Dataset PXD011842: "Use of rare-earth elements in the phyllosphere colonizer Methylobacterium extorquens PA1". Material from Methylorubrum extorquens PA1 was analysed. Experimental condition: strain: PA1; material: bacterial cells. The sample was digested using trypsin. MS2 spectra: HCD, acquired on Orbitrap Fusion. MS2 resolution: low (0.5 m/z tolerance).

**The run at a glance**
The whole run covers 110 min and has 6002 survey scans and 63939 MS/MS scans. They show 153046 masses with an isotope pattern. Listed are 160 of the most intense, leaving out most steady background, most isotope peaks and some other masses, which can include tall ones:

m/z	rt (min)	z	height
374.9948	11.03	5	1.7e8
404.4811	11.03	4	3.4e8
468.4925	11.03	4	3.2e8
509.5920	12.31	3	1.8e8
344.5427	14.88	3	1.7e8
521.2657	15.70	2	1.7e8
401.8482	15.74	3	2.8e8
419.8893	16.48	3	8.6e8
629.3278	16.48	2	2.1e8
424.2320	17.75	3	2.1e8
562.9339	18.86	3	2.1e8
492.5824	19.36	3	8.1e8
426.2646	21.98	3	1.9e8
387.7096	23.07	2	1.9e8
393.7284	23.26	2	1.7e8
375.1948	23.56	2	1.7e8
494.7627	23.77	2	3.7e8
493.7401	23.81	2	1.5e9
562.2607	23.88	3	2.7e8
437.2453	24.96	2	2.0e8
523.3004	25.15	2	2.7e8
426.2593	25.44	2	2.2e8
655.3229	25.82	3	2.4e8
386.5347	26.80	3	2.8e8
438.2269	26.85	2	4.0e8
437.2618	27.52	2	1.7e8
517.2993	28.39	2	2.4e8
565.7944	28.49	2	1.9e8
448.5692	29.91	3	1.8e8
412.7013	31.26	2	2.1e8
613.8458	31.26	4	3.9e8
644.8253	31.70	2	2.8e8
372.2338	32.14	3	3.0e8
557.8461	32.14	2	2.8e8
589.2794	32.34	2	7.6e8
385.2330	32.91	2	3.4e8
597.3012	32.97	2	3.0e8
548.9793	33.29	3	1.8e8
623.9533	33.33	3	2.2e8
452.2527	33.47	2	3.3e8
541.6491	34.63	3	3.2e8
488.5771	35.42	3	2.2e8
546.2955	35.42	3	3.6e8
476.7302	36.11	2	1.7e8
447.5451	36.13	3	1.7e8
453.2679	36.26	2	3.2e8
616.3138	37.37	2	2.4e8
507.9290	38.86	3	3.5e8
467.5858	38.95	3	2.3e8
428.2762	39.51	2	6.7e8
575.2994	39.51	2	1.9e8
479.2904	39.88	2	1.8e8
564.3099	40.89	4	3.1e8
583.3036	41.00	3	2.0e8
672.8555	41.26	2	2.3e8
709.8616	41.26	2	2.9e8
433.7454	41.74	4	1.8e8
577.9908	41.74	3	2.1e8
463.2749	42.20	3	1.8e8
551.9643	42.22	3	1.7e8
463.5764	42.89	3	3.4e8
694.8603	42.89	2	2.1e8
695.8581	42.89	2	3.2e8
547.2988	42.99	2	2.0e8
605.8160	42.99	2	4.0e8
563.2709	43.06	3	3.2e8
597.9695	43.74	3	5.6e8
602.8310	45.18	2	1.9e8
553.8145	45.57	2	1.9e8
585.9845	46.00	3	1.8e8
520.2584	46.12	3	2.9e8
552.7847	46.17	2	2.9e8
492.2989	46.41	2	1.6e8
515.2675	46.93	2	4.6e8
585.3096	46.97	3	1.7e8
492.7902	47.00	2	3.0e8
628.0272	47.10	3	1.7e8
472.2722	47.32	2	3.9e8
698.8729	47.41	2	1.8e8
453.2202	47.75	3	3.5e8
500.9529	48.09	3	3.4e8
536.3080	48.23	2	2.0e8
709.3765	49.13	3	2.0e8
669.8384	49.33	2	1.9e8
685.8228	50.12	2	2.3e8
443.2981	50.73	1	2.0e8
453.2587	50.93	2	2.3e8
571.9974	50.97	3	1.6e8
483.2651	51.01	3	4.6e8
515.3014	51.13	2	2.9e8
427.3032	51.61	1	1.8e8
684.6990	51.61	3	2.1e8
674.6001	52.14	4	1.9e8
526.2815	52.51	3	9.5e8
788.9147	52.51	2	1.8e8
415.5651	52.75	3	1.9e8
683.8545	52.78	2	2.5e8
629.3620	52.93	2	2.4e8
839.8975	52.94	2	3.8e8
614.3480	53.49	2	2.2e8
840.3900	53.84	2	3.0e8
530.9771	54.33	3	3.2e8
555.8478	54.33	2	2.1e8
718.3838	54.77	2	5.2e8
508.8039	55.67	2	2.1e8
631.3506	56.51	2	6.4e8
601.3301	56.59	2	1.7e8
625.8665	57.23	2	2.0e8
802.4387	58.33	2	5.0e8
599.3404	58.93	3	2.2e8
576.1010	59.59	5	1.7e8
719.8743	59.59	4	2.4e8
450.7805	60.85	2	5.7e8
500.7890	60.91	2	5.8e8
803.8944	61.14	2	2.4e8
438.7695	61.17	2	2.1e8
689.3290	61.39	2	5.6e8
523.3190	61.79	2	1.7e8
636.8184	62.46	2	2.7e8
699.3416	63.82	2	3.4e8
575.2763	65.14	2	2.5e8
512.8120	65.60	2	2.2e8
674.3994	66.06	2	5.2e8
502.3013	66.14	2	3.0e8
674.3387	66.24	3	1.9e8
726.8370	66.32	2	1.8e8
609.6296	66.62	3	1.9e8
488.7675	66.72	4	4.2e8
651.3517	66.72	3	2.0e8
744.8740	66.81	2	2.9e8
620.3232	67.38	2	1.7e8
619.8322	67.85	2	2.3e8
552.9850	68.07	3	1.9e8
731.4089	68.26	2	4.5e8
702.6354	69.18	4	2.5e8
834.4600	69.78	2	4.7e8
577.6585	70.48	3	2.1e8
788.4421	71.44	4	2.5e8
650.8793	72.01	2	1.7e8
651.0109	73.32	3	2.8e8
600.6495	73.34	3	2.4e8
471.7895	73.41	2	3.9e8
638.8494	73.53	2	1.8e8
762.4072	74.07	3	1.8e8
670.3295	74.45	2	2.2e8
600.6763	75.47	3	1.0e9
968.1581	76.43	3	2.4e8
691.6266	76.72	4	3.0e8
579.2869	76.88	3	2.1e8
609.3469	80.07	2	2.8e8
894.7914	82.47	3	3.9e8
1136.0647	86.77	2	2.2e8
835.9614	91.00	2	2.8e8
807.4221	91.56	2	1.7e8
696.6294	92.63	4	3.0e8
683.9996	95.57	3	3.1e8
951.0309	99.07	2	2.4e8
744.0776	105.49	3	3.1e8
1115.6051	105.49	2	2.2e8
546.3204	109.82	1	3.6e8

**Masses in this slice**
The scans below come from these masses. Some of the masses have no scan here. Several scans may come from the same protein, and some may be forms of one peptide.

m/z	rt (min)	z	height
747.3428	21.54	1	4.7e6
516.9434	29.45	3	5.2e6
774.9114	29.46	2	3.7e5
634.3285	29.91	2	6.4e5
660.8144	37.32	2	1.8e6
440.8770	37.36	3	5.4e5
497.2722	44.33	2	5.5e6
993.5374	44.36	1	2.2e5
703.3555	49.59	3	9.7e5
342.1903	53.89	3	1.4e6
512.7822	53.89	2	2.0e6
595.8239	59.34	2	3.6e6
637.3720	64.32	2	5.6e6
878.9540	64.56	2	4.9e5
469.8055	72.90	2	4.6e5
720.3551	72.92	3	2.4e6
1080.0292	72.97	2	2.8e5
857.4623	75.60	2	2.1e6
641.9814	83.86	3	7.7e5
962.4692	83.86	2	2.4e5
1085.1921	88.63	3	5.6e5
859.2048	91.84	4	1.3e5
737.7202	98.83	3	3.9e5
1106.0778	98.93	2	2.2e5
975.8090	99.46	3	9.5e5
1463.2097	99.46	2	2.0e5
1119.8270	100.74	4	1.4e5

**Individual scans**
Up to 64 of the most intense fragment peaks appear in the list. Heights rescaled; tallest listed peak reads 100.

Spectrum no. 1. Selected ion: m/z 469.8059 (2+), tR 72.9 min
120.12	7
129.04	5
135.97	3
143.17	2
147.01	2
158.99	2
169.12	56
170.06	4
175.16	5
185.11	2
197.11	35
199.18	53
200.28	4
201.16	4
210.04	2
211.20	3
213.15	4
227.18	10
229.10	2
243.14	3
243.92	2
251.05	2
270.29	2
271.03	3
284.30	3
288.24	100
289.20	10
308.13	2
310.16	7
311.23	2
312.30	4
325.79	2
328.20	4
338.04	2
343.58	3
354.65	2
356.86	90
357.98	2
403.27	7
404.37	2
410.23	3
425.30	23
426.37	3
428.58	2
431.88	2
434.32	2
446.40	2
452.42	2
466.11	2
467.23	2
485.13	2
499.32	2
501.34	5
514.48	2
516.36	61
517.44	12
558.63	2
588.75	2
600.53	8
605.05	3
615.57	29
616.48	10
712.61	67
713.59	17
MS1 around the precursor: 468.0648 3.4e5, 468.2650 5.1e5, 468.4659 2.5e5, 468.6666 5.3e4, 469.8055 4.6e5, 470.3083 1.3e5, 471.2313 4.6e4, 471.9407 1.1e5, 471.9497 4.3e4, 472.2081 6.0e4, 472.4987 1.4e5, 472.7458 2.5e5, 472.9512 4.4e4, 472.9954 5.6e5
Proposed sequence: LIPVIDLR (confidence 99%)
From: Nickel transporter (BK022_17715, A0A1S1P3F4, Methylorubrum extorquens)
Peak assignments: 175.16: y1, 288.24: y2, 403.27: y3, 516.36: y4, 615.57: y5, 712.61: y6, 356.86: y6++, 227.18: b2, 270.29: y2-H2O, 499.32: y4-NH3, 199.18: a2, 404.37: y3 M+1, 517.44: y4 M+1, 616.48: y5 M+1, 713.59: y6 M+1

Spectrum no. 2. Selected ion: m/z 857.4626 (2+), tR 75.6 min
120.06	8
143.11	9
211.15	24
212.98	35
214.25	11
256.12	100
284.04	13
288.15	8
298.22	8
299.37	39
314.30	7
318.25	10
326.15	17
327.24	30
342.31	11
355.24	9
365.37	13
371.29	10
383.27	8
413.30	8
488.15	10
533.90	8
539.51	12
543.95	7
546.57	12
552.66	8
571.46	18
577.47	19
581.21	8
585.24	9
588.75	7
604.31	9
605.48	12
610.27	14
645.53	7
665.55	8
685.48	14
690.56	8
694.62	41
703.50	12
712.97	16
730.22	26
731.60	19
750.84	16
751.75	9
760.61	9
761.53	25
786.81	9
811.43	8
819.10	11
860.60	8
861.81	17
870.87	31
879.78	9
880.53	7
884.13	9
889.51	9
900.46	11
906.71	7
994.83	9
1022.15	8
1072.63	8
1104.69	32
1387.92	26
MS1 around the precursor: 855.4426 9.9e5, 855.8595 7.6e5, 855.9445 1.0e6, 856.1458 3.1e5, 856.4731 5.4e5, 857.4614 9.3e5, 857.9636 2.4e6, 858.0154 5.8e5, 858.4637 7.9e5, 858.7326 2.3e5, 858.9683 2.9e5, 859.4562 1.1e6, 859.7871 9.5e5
Proposed sequence: AALAPDAPFVAITGTNGK (confidence 99%)
From: UDP-N-acetylmuramoylalanine--D-glutamate ligase (murD, A0AAX3WEQ3, Methylorubrum extorquens)
Peak assignments: 318.25: y3, 577.47: y6, 690.56: y7, 761.53: y8, 860.60: y9, 1104.69: y11, 588.75: y12++, 1387.92: y14, 694.62: y14++, 730.22: y15++, 786.81: y16++, 143.11: b2, 256.12: b3, 327.24: b4, 539.51: b6, 610.27: b7, 543.95: y11-H2O++, 299.37: a4, 120.06: imm F

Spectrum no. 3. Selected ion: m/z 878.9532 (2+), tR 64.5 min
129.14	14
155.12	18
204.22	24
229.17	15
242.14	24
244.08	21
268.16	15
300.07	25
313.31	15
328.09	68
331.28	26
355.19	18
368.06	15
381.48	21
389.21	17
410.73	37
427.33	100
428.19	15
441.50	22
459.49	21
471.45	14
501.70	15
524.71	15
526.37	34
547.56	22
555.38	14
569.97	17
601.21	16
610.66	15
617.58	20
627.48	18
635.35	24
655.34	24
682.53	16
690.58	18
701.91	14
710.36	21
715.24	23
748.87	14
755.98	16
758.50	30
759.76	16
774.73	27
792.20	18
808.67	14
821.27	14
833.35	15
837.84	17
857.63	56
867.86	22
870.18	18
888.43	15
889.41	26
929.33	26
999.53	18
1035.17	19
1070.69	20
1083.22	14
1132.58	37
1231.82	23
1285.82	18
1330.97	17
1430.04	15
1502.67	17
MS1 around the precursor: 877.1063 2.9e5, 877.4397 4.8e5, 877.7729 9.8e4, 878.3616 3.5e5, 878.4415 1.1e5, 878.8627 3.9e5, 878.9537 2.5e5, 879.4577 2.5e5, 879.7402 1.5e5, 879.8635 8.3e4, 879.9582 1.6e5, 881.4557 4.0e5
Proposed sequence: not identified

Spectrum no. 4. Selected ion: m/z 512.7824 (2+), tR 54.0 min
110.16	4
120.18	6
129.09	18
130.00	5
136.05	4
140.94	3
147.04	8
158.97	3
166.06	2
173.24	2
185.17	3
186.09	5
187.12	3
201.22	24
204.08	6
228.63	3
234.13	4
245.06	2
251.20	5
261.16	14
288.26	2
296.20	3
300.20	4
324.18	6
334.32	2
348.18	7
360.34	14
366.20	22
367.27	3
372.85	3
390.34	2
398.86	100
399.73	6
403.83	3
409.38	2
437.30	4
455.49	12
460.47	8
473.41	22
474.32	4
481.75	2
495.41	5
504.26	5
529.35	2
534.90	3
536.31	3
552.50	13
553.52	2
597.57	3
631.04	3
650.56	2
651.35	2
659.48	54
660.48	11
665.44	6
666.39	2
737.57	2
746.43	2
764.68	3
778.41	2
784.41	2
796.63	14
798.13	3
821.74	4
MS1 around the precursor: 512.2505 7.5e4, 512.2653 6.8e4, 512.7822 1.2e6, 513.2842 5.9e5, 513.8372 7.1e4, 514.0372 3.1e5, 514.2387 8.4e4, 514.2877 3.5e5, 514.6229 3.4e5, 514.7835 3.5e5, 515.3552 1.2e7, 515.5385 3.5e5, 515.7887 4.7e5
Proposed sequence: DIHWIVGGK (confidence 99%)
From: UDP-N-acetylmuramoylalanine--D-glutamate ligase (murD, A0AAX3WEQ3, Methylorubrum extorquens)
Peak assignments: 147.04: y1, 204.08: y2, 261.16: y3, 360.34: y4, 473.41: y5, 659.48: y6, 796.63: y7, 398.86: y7++, 455.49: y8++, 366.20: b3, 552.50: b4, 665.44: b5, 764.68: b6, 129.09: y1-H2O, 348.18: b3-H2O, 746.43: b6-H2O, 201.22: a2, 110.16: imm H, 367.27: b3 M+1, 474.32: y5 M+1, 553.52: b4 M+1, 660.48: y6 M+1, 666.39: b5 M+1

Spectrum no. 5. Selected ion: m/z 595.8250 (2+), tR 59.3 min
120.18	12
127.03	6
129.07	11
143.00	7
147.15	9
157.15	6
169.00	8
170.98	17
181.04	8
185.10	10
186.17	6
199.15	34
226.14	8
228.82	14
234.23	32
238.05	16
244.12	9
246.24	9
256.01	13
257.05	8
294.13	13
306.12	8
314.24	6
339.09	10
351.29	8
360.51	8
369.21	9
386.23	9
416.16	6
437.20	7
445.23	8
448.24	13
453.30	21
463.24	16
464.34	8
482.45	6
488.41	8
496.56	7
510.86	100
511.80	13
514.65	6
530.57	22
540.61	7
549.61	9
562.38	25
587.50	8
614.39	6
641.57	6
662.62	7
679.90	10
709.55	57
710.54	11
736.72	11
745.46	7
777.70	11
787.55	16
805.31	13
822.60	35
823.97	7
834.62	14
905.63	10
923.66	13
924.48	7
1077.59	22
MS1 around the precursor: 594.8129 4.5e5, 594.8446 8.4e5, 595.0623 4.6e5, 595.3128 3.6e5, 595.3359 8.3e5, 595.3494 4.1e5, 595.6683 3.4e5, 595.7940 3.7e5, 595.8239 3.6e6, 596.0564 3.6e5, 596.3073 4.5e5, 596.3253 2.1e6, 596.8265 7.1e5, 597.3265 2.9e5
Proposed sequence: IGPTLFVNDSK (confidence 99%)
From: UDP-N-acetylmuramoylalanine--D-glutamate ligase (murD, A0AAX3WEQ3, Methylorubrum extorquens)
Peak assignments: 147.15: y1, 234.23: y2, 463.24: y4, 562.38: y5, 709.55: y6, 822.60: y7, 923.66: y8, 510.86: y9++, 1077.59: y10, 170.98: b2, 369.21: b4, 482.45: b5, 129.07: y1-H2O, 445.23: y4-H2O, 905.63: y8-H2O, 351.29: b4-H2O, 143.00: a2, 120.18: imm F, 924.48: y8 M+1

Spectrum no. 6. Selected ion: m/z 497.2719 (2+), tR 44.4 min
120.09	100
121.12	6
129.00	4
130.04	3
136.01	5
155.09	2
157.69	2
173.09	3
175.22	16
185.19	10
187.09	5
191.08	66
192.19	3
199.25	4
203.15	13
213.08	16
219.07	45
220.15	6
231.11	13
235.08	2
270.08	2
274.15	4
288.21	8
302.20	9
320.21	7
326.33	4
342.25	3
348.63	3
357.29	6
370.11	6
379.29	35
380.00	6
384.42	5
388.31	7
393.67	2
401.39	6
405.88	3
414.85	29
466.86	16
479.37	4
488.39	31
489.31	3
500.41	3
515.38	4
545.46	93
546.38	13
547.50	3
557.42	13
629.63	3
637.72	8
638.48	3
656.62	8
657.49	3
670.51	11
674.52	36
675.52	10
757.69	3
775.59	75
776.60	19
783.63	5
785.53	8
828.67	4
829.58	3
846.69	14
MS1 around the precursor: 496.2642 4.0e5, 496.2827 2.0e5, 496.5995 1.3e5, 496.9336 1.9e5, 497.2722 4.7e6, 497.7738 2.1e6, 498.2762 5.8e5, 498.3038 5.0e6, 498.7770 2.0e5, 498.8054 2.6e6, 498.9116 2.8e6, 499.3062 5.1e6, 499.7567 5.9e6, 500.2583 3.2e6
Proposed sequence: FATEGSLIR (confidence 99%)
From: Porin (BK022_07900, A0A1S1PAV4, Methylorubrum extorquens)
Peak assignments: 175.22: y1, 288.21: y2, 401.39: y3, 545.46: y5, 674.52: y6, 775.59: y7, 388.31: y7++, 846.69: y8, 219.07: b2, 320.21: b3, 384.42: y3-NH3, 379.29: y7-H2O++, 414.85: y8-H2O++, 302.20: b3-H2O, 191.08: a2, 546.38: y5 M+1, 675.52: y6 M+1, 776.60: y7 M+1

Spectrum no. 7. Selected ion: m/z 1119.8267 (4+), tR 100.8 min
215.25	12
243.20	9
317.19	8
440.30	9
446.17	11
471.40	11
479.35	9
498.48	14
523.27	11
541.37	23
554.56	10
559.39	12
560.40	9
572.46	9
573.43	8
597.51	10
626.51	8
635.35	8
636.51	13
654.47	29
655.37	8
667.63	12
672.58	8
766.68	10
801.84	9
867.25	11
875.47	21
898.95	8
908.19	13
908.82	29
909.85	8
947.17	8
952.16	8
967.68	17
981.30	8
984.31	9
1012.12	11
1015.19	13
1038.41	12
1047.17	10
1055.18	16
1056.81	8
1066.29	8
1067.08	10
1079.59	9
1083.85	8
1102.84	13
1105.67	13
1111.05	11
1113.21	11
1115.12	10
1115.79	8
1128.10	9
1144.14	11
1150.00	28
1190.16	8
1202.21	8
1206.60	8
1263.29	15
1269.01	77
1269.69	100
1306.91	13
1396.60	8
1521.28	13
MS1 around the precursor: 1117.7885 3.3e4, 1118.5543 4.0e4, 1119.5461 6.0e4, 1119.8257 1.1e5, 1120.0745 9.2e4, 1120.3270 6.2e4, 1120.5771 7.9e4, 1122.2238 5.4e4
Proposed sequence: none found

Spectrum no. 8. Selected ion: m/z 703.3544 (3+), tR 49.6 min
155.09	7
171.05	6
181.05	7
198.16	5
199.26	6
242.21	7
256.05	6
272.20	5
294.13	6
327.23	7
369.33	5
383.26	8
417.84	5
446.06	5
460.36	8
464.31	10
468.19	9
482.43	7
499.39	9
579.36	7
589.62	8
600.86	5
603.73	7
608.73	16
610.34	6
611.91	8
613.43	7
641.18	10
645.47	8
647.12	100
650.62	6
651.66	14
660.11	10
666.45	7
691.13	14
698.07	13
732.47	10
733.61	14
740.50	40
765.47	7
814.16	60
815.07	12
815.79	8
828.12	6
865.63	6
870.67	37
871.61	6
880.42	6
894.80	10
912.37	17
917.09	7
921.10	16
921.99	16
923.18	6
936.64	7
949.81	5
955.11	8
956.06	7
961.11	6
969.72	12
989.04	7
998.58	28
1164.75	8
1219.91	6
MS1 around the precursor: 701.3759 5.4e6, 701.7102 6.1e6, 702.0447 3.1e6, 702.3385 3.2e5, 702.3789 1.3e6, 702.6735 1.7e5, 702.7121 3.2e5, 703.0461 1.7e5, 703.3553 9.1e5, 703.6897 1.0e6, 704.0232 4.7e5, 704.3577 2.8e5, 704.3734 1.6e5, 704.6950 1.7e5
Relative to scan 5, this peptide measures about 917.41 Da heavier. Shared peaks include scan 5's b2, b4 and b5. Shifted by that mass, divided by the ion's charge: scan 5's y9++ to 969.72 (y18++ here).
Proposed sequence: IGPTLFVNDSKATNADSTEK (confidence 99%)
From: UDP-N-acetylmuramoylalanine--D-glutamate ligase (murD, A0AAX3WEQ3, Methylorubrum extorquens)
Peak assignments: 464.31: y4, 579.36: y5, 691.13: y13++, 740.50: y14++, 814.16: y15++, 870.67: y16++, 921.10: y17++, 969.72: y18++, 647.12: y18+++, 171.05: b2, 369.33: b4, 482.43: b5, 765.47: b15++, 917.09: b18++

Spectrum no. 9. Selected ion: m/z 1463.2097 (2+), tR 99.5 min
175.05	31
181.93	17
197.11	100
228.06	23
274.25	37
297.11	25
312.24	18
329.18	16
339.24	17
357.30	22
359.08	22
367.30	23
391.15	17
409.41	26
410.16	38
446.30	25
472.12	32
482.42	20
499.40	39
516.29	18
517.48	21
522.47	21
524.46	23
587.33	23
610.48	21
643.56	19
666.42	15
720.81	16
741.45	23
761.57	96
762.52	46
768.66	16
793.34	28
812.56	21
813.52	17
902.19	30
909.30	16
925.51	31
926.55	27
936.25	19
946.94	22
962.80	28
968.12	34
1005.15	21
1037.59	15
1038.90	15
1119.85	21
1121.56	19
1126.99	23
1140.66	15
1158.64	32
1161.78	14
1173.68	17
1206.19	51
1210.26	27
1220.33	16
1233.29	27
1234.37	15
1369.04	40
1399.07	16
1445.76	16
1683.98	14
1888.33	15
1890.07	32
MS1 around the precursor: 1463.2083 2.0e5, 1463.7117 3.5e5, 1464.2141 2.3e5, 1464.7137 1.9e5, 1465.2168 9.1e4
Proposed sequence: ASGTEAPVVLLSPAC(cam)ASYDQFPNFEVR (confidence 90%)
From: UDP-N-acetylmuramoylalanine--D-glutamate ligase (murD, A0AAX3WEQ3, Methylorubrum extorquens)
Peak assignments: 175.05: y1, 274.25: y2, 761.57: y6, 446.30: b5, 517.48: b6, 812.56: b9, 925.51: b10, 1038.90: b11, 1890.07: b19, 499.40: b6-H2O, 762.52: y6 M+1

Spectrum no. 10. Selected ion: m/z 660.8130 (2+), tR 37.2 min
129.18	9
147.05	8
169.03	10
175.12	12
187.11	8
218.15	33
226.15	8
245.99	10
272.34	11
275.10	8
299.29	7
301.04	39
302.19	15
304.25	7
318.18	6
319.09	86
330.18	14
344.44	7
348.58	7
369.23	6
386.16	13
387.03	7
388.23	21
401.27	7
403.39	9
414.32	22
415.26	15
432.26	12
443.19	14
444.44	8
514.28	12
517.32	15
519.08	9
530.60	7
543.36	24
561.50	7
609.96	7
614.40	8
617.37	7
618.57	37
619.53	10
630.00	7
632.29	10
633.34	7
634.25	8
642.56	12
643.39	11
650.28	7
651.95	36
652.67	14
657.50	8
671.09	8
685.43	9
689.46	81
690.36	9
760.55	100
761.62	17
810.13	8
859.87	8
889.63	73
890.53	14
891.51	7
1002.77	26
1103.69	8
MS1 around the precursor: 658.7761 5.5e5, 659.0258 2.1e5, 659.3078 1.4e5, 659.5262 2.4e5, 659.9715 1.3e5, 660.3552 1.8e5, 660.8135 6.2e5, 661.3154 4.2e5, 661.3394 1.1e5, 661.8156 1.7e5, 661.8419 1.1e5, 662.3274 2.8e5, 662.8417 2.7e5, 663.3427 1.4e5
Proposed sequence: C(cam)GTLEAATEAAAR (confidence 99%)
From: UDP-N-acetylmuramoylalanine--D-glutamate ligase (murD, A0AAX3WEQ3, Methylorubrum extorquens)
Peak assignments: 175.12: y1, 388.23: y4, 517.32: y5, 618.57: y6, 689.46: y7, 760.55: y8, 889.63: y9, 1002.77: y10, 1103.69: y11, 218.15: b2, 319.09: b3, 432.26: b4, 561.50: b5, 632.29: b6, 299.29: y3-H2O, 414.32: b4-H2O, 543.36: b5-H2O, 614.40: b6-H2O, 685.43: b7-H2O, 301.04: b3-H2O or y6-H2O++, 651.95: precursor-H2O++, 619.53: y6 M+1, 690.36: y7 M+1, 761.62: y8 M+1, 890.53: y9 M+1

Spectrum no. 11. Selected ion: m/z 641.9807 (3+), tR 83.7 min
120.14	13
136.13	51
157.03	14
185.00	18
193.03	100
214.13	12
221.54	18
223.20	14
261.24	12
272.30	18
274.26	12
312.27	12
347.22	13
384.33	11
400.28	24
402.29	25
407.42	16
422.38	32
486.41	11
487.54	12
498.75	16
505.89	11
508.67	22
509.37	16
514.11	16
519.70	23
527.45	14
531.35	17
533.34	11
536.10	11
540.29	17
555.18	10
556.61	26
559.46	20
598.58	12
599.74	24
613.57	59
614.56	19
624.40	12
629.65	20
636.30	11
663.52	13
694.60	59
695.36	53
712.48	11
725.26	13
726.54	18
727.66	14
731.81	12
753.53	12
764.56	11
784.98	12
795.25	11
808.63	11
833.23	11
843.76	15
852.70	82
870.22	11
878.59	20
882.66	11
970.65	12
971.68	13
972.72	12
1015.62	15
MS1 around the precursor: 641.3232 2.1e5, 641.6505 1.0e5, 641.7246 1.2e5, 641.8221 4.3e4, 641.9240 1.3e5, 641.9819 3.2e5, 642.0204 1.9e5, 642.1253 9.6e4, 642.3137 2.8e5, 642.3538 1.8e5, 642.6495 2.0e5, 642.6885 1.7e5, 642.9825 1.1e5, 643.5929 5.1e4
Proposed sequence: GYDSLMLEHALYEGLGR (confidence 99%)
From: Tellurite resistance TerB family protein (BK022_18225, A0A1S1P2N6, Methylorubrum extorquens)
Peak assignments: 402.29: y4, 531.35: y5, 694.60: y6, 878.59: y8, 1015.62: y9, 508.67: y9++, 629.65: y11++, 795.25: y14++, 852.70: y15++, 559.46: b10++, 384.33: y4-H2O, 193.03: a2, 636.30: precursor-H2O+++, 136.13: imm Y

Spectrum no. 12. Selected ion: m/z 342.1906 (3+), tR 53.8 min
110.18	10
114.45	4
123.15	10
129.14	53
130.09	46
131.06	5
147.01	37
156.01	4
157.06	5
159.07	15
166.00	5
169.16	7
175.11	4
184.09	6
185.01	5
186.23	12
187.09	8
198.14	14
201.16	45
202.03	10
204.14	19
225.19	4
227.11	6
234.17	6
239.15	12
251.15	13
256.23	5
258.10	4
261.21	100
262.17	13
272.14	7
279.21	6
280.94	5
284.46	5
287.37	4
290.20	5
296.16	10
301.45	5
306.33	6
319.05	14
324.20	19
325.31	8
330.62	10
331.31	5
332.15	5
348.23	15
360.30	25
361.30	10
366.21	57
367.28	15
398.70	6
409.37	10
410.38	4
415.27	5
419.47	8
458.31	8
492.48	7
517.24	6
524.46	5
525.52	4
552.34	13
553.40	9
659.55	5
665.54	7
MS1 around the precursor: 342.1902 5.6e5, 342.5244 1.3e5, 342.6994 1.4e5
Same neutral mass as scan 4, in a different charge state and at about the same time. Recurring here: that scan's b3, b4, y1, y2, y3, y4 and y6.
Proposed sequence: DIHWIVGGK (confidence 99%)
From: UDP-N-acetylmuramoylalanine--D-glutamate ligase (murD, A0AAX3WEQ3, Methylorubrum extorquens)
Peak assignments: 147.01: y1, 204.14: y2, 261.21: y3, 360.30: y4, 659.55: y6, 330.62: y6++, 366.21: b3, 552.34: b4, 129.14: y1-H2O, 186.23: y2-H2O, 348.23: b3-H2O, 324.20: b5-H2O++, 201.16: a2, 110.18: imm H, 159.07: imm W, 367.28: b3 M+1

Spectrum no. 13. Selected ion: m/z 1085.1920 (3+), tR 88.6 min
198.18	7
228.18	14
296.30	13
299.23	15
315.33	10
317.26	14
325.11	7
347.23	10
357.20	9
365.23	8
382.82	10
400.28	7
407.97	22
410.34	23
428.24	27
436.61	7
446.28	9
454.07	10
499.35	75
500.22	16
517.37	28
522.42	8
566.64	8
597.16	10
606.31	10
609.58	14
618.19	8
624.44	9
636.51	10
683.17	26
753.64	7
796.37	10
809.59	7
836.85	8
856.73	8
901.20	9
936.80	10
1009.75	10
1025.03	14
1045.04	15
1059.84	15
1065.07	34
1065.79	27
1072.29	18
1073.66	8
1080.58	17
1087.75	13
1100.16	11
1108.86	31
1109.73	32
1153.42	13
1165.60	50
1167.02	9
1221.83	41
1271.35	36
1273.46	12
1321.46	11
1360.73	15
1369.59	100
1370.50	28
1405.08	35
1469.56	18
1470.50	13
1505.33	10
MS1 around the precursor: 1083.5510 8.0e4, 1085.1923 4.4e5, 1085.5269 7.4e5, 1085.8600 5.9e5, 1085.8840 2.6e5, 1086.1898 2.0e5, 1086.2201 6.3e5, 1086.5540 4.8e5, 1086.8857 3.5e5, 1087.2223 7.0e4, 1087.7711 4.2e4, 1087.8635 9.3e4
Proposed sequence: ASGTEAPVVLLSPAC(cam)ASYDQFPNFEVRGDR (confidence 90%)
From: UDP-N-acetylmuramoylalanine--D-glutamate ligase (murD, A0AAX3WEQ3, Methylorubrum extorquens)
Peak assignments: 347.23: y3, 683.17: y11++, 901.20: y15++, 1065.07: y18++, 1108.86: y19++, 1221.83: y21++, 1271.35: y22++, 1369.59: y24++, 1405.08: y25++, 1469.56: y26++, 317.26: b4, 446.28: b5, 517.37: b6, 1009.75: b20++, 198.18: b3-H2O, 299.23: b4-H2O, 428.24: b5-H2O, 499.35: b6-H2O, 500.22: b6-H2O M+1

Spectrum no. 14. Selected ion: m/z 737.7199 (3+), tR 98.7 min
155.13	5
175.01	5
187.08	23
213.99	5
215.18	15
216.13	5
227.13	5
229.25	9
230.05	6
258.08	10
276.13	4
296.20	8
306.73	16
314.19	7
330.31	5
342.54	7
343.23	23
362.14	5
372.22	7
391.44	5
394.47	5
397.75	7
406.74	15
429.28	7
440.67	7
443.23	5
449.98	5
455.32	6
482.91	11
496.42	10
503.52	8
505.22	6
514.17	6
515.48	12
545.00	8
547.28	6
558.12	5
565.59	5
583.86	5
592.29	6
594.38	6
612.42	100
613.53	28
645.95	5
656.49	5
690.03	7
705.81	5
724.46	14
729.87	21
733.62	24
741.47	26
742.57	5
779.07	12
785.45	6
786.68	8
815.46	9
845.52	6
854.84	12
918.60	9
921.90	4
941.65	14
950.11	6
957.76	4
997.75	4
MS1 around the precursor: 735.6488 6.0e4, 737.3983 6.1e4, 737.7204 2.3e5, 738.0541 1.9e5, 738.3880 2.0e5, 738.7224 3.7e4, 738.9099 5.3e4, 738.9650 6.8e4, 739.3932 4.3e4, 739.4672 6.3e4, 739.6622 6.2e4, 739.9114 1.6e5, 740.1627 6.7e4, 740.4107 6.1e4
Proposed sequence: DVQMGGNIGTAILSLEPPAATR (confidence 99%)
From: a variant or close relative of UDP-N-acetylmuramoylalanine--D-glutamate ligase (murD, A0AAX3WEQ3, Methylorubrum extorquens)
Peak assignments: 515.48: y5, 612.42: y6, 306.73: y6++, 741.47: y7, 941.65: y9, 215.18: b2, 343.23: b3, 815.46: b8, 594.38: y6-H2O, 724.46: y7-NH3, 613.53: y6 M+1, 742.57: y7 M+1

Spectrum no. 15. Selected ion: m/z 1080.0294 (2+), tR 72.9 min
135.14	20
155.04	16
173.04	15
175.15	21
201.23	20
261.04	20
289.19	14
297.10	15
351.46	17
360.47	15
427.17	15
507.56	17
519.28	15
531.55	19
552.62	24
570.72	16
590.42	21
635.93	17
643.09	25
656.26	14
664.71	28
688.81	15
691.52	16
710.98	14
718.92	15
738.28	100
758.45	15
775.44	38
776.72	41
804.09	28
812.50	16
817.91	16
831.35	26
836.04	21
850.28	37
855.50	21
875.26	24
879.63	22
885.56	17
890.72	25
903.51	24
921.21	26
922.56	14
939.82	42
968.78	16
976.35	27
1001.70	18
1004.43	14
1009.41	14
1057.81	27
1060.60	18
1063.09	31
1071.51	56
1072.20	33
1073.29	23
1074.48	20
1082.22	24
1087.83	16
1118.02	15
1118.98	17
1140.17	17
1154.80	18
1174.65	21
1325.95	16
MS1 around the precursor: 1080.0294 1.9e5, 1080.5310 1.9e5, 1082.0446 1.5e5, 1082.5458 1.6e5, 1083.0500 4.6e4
Proposed sequence: SLLAGGADVLAWDDNAGSRDR (confidence 99%)
From: UDP-N-acetylmuramoylalanine--D-glutamate ligase (murD, A0AAX3WEQ3, Methylorubrum extorquens)
Peak assignments: 175.15: y1, 590.42: y5, 775.44: y7, 890.72: y8, 738.28: y13++, 201.23: b2, 968.78: b11, 1154.80: b12, 758.45: y7-NH3, 1174.65: y10-NH3, 879.63: b10-H2O, 173.04: a2, 1071.51: precursor-H2O++

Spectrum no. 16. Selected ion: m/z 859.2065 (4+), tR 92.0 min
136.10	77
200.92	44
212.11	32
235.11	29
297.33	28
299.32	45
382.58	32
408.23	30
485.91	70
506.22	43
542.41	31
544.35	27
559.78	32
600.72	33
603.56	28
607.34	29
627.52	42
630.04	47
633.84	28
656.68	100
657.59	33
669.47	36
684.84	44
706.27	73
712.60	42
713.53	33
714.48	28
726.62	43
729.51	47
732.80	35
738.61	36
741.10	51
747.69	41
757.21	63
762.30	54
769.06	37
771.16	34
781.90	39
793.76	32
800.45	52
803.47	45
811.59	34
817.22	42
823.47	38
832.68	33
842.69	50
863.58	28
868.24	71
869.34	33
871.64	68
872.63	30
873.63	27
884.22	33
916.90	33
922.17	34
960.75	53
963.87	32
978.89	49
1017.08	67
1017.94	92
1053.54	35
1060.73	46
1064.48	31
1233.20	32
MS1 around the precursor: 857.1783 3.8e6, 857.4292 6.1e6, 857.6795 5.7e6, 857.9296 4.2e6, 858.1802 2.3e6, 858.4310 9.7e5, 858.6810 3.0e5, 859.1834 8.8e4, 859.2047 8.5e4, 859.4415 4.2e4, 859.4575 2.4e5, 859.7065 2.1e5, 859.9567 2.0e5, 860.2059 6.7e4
Proposed sequence: no confident match

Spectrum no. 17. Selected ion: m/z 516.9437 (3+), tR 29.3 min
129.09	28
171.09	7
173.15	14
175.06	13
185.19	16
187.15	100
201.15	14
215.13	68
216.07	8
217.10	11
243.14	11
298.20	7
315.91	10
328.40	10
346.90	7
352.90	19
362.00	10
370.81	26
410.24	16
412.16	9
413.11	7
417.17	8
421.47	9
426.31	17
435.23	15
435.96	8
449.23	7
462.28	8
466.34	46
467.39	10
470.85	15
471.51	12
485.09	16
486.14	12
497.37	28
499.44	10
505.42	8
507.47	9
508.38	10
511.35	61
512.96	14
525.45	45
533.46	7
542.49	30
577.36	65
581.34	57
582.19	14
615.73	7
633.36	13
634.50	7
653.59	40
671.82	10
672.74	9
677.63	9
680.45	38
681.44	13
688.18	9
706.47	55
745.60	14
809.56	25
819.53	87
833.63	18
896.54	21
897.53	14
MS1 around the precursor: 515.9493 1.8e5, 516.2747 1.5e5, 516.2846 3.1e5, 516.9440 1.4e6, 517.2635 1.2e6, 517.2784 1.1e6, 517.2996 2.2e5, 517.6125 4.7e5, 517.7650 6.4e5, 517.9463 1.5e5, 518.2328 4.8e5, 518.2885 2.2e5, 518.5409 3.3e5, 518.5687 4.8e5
Proposed sequence: RPASLKSEVDGFSR (confidence 99%)
From: Porin (BK022_07900, A0A1S1PAV4, Methylorubrum extorquens)
Peak assignments: 466.34: y4, 581.34: y5, 680.45: y6, 809.56: y7, 896.54: y8, 512.96: y9++, 525.45: b5, 653.59: b6, 370.81: b7++, 485.09: b9++, 542.49: b10++, 507.47: b5-H2O, 508.38: b5-NH3, 533.46: b10-H2O++, 362.00: b7-H2O++ or b10+++, 688.18: b13++ or y13-H2O++, 511.35: precursor-H2O+++, 467.39: y4 M+1, 582.19: y5 M+1, 681.44: y6 M+1, 897.53: y8 M+1

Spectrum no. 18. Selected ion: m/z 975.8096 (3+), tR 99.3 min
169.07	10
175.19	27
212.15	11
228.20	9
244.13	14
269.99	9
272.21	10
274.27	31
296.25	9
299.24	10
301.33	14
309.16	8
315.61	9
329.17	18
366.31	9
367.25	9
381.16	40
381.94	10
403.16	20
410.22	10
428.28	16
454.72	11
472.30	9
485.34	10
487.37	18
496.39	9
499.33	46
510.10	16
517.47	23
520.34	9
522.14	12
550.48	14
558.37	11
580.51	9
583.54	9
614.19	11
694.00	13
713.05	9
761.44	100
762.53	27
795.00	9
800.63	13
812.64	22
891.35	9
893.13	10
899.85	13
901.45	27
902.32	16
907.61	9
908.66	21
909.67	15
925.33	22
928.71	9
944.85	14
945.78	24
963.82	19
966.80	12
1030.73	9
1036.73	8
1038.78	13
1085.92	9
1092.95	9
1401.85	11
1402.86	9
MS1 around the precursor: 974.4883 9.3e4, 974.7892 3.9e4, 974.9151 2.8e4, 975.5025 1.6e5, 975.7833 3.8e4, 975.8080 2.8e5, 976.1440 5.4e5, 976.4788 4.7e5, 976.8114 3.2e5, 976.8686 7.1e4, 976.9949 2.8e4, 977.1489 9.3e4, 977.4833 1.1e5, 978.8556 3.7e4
The same neutral mass as scan 9, in a different charge state and at about the same time. Shared peaks include scan 9's b6, b9, b11, y1, y2 and y6.
Proposed sequence: ASGTEAPVVLLSPAC(cam)ASYDQFPNFEVR (confidence 99%)
From: UDP-N-acetylmuramoylalanine--D-glutamate ligase (murD, A0AAX3WEQ3, Methylorubrum extorquens)
Peak assignments: 175.19: y1, 274.27: y2, 403.16: y3, 550.48: y4, 761.44: y6, 381.16: y6++, 908.66: y7, 1036.73: y8, 1401.85: y11, 944.85: y16++, 517.47: b6, 614.19: b7, 812.64: b9, 1038.78: b11, 945.78: b19++, 299.24: b4-H2O, 428.28: b5-H2O, 499.33: b6-H2O, 907.61: b10-H2O, 762.53: y6 M+1, 909.67: y7 M+1, 1402.86: y11 M+1

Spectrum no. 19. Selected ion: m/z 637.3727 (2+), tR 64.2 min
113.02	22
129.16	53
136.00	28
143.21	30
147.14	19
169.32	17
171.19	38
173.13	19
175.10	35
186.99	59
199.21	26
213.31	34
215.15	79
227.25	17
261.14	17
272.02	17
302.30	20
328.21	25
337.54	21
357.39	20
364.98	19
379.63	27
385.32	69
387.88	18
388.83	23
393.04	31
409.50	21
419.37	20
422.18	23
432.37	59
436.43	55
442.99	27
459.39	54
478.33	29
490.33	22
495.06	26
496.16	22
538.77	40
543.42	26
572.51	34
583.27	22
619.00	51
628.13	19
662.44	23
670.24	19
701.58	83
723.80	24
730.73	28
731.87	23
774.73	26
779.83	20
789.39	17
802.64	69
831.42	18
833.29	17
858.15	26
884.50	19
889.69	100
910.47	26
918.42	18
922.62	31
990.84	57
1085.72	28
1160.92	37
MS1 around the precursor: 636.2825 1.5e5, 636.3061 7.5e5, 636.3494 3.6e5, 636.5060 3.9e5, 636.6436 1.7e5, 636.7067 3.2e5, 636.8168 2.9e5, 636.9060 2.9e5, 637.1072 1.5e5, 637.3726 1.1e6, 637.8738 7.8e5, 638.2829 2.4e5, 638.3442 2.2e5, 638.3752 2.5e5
Proposed sequence: LGLTSTEIAAGLK (confidence 99%)
From: UDP-N-acetylmuramoylalanine--D-glutamate ligase (murD, A0AAX3WEQ3, Methylorubrum extorquens)
Peak assignments: 147.14: y1, 459.39: y5, 572.51: y6, 701.58: y7, 802.64: y8, 889.69: y9, 990.84: y10, 1160.92: y12, 171.19: b2, 385.32: b4, 129.16: y1-H2O, 1085.72: y11-H2O, 143.21: a2, 357.39: a4

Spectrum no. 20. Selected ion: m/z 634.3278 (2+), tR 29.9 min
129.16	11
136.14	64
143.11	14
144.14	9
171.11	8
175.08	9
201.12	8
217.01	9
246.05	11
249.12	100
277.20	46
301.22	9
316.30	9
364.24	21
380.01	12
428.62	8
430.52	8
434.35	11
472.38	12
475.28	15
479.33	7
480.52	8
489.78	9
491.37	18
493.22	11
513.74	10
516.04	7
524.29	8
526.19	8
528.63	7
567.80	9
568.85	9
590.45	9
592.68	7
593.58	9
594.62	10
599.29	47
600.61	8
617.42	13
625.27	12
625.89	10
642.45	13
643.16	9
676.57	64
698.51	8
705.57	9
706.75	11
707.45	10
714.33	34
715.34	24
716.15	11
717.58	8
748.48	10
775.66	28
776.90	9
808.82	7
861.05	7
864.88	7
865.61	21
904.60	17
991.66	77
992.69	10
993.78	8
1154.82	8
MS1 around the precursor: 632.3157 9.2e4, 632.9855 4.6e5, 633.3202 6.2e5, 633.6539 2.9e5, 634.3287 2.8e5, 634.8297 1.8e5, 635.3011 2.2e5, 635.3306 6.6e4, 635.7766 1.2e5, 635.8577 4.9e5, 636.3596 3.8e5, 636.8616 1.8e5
Proposed sequence: IYSEVGQGTSVK (confidence 99%)
From: histidine kinase (TK0001_5479, A0A2N9AXI7, Methylorubrum extorquens)
Peak assignments: 246.05: y2, 434.35: y4, 491.37: y5, 676.57: y7, 775.66: y8, 904.60: y9, 991.66: y10, 1154.82: y11, 277.20: b2, 364.24: b3, 493.22: b4, 129.16: y1-H2O, 316.30: y3-NH3, 475.28: b4-H2O, 249.12: a2, 625.27: precursor-H2O++, 136.14: imm Y, 992.69: y10 M+1

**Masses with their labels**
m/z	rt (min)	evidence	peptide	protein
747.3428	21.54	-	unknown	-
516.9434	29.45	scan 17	RPASLKSEVDGFSR	Porin (A0A1S1PAV4)
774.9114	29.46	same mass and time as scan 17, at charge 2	RPASLKSEVDGFSR	Porin (A0A1S1PAV4)
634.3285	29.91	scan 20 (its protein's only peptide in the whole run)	IYSEVGQGTSVK	histidine kinase (A0A2N9AXI7) (rests on one peptide)
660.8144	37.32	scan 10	C(cam)GTLEAATEAAAR	murD
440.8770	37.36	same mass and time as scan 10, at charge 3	C(cam)GTLEAATEAAAR	murD
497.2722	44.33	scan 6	FATEGSLIR	Porin (A0A1S1PAV4)
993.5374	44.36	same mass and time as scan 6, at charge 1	FATEGSLIR	Porin (A0A1S1PAV4)
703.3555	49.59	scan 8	IGPTLFVNDSKATNADSTEK	murD
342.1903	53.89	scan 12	DIHWIVGGK	murD
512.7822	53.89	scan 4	DIHWIVGGK	murD
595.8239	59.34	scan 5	IGPTLFVNDSK	murD
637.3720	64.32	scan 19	LGLTSTEIAAGLK	murD
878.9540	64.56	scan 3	unknown	-
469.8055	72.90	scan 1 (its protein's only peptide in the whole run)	LIPVIDLR	Nickel transporter (A0A1S1P3F4) (rests on one peptide)
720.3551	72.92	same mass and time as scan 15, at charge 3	SLLAGGADVLAWDDNAGSRDR	murD
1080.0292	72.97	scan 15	SLLAGGADVLAWDDNAGSRDR	murD
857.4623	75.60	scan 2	AALAPDAPFVAITGTNGK	murD
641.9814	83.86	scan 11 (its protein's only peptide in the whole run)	GYDSLMLEHALYEGLGR	Tellurite resistance TerB family protein (A0A1S1P2N6) (rests on one peptide)
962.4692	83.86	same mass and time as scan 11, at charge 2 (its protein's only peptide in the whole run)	GYDSLMLEHALYEGLGR	Tellurite resistance TerB family protein (A0A1S1P2N6) (rests on one peptide)
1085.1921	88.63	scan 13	ASGTEAPVVLLSPAC(cam)ASYDQFPNFEVRGDR	murD
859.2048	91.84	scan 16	unknown	-
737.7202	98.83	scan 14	DVQMGGNIGTAILSLEPPAATR	a variant or close relative of murD
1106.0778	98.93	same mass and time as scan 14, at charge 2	DVQMGGNIGTAILSLEPPAATR	a variant or close relative of murD
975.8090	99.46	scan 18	ASGTEAPVVLLSPAC(cam)ASYDQFPNFEVR	murD
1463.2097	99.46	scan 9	ASGTEAPVVLLSPAC(cam)ASYDQFPNFEVR	murD
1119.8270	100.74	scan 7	unknown	-

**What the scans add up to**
- Scans 2, 4, 5, 8, 9, 10, 12, 13, 14, 15, 18 and 19: 10 peptides of UDP-N-acetylmuramoylalanine--D-glutamate ligase (murD, A0AAX3WEQ3, Methylorubrum extorquens) or of its close relatives.
- Scans 6 and 17: 2 peptides of Porin (BK022_07900, A0A1S1PAV4, Methylorubrum extorquens). These scans cover residues 78-91 and 267-275 of its 285 residues.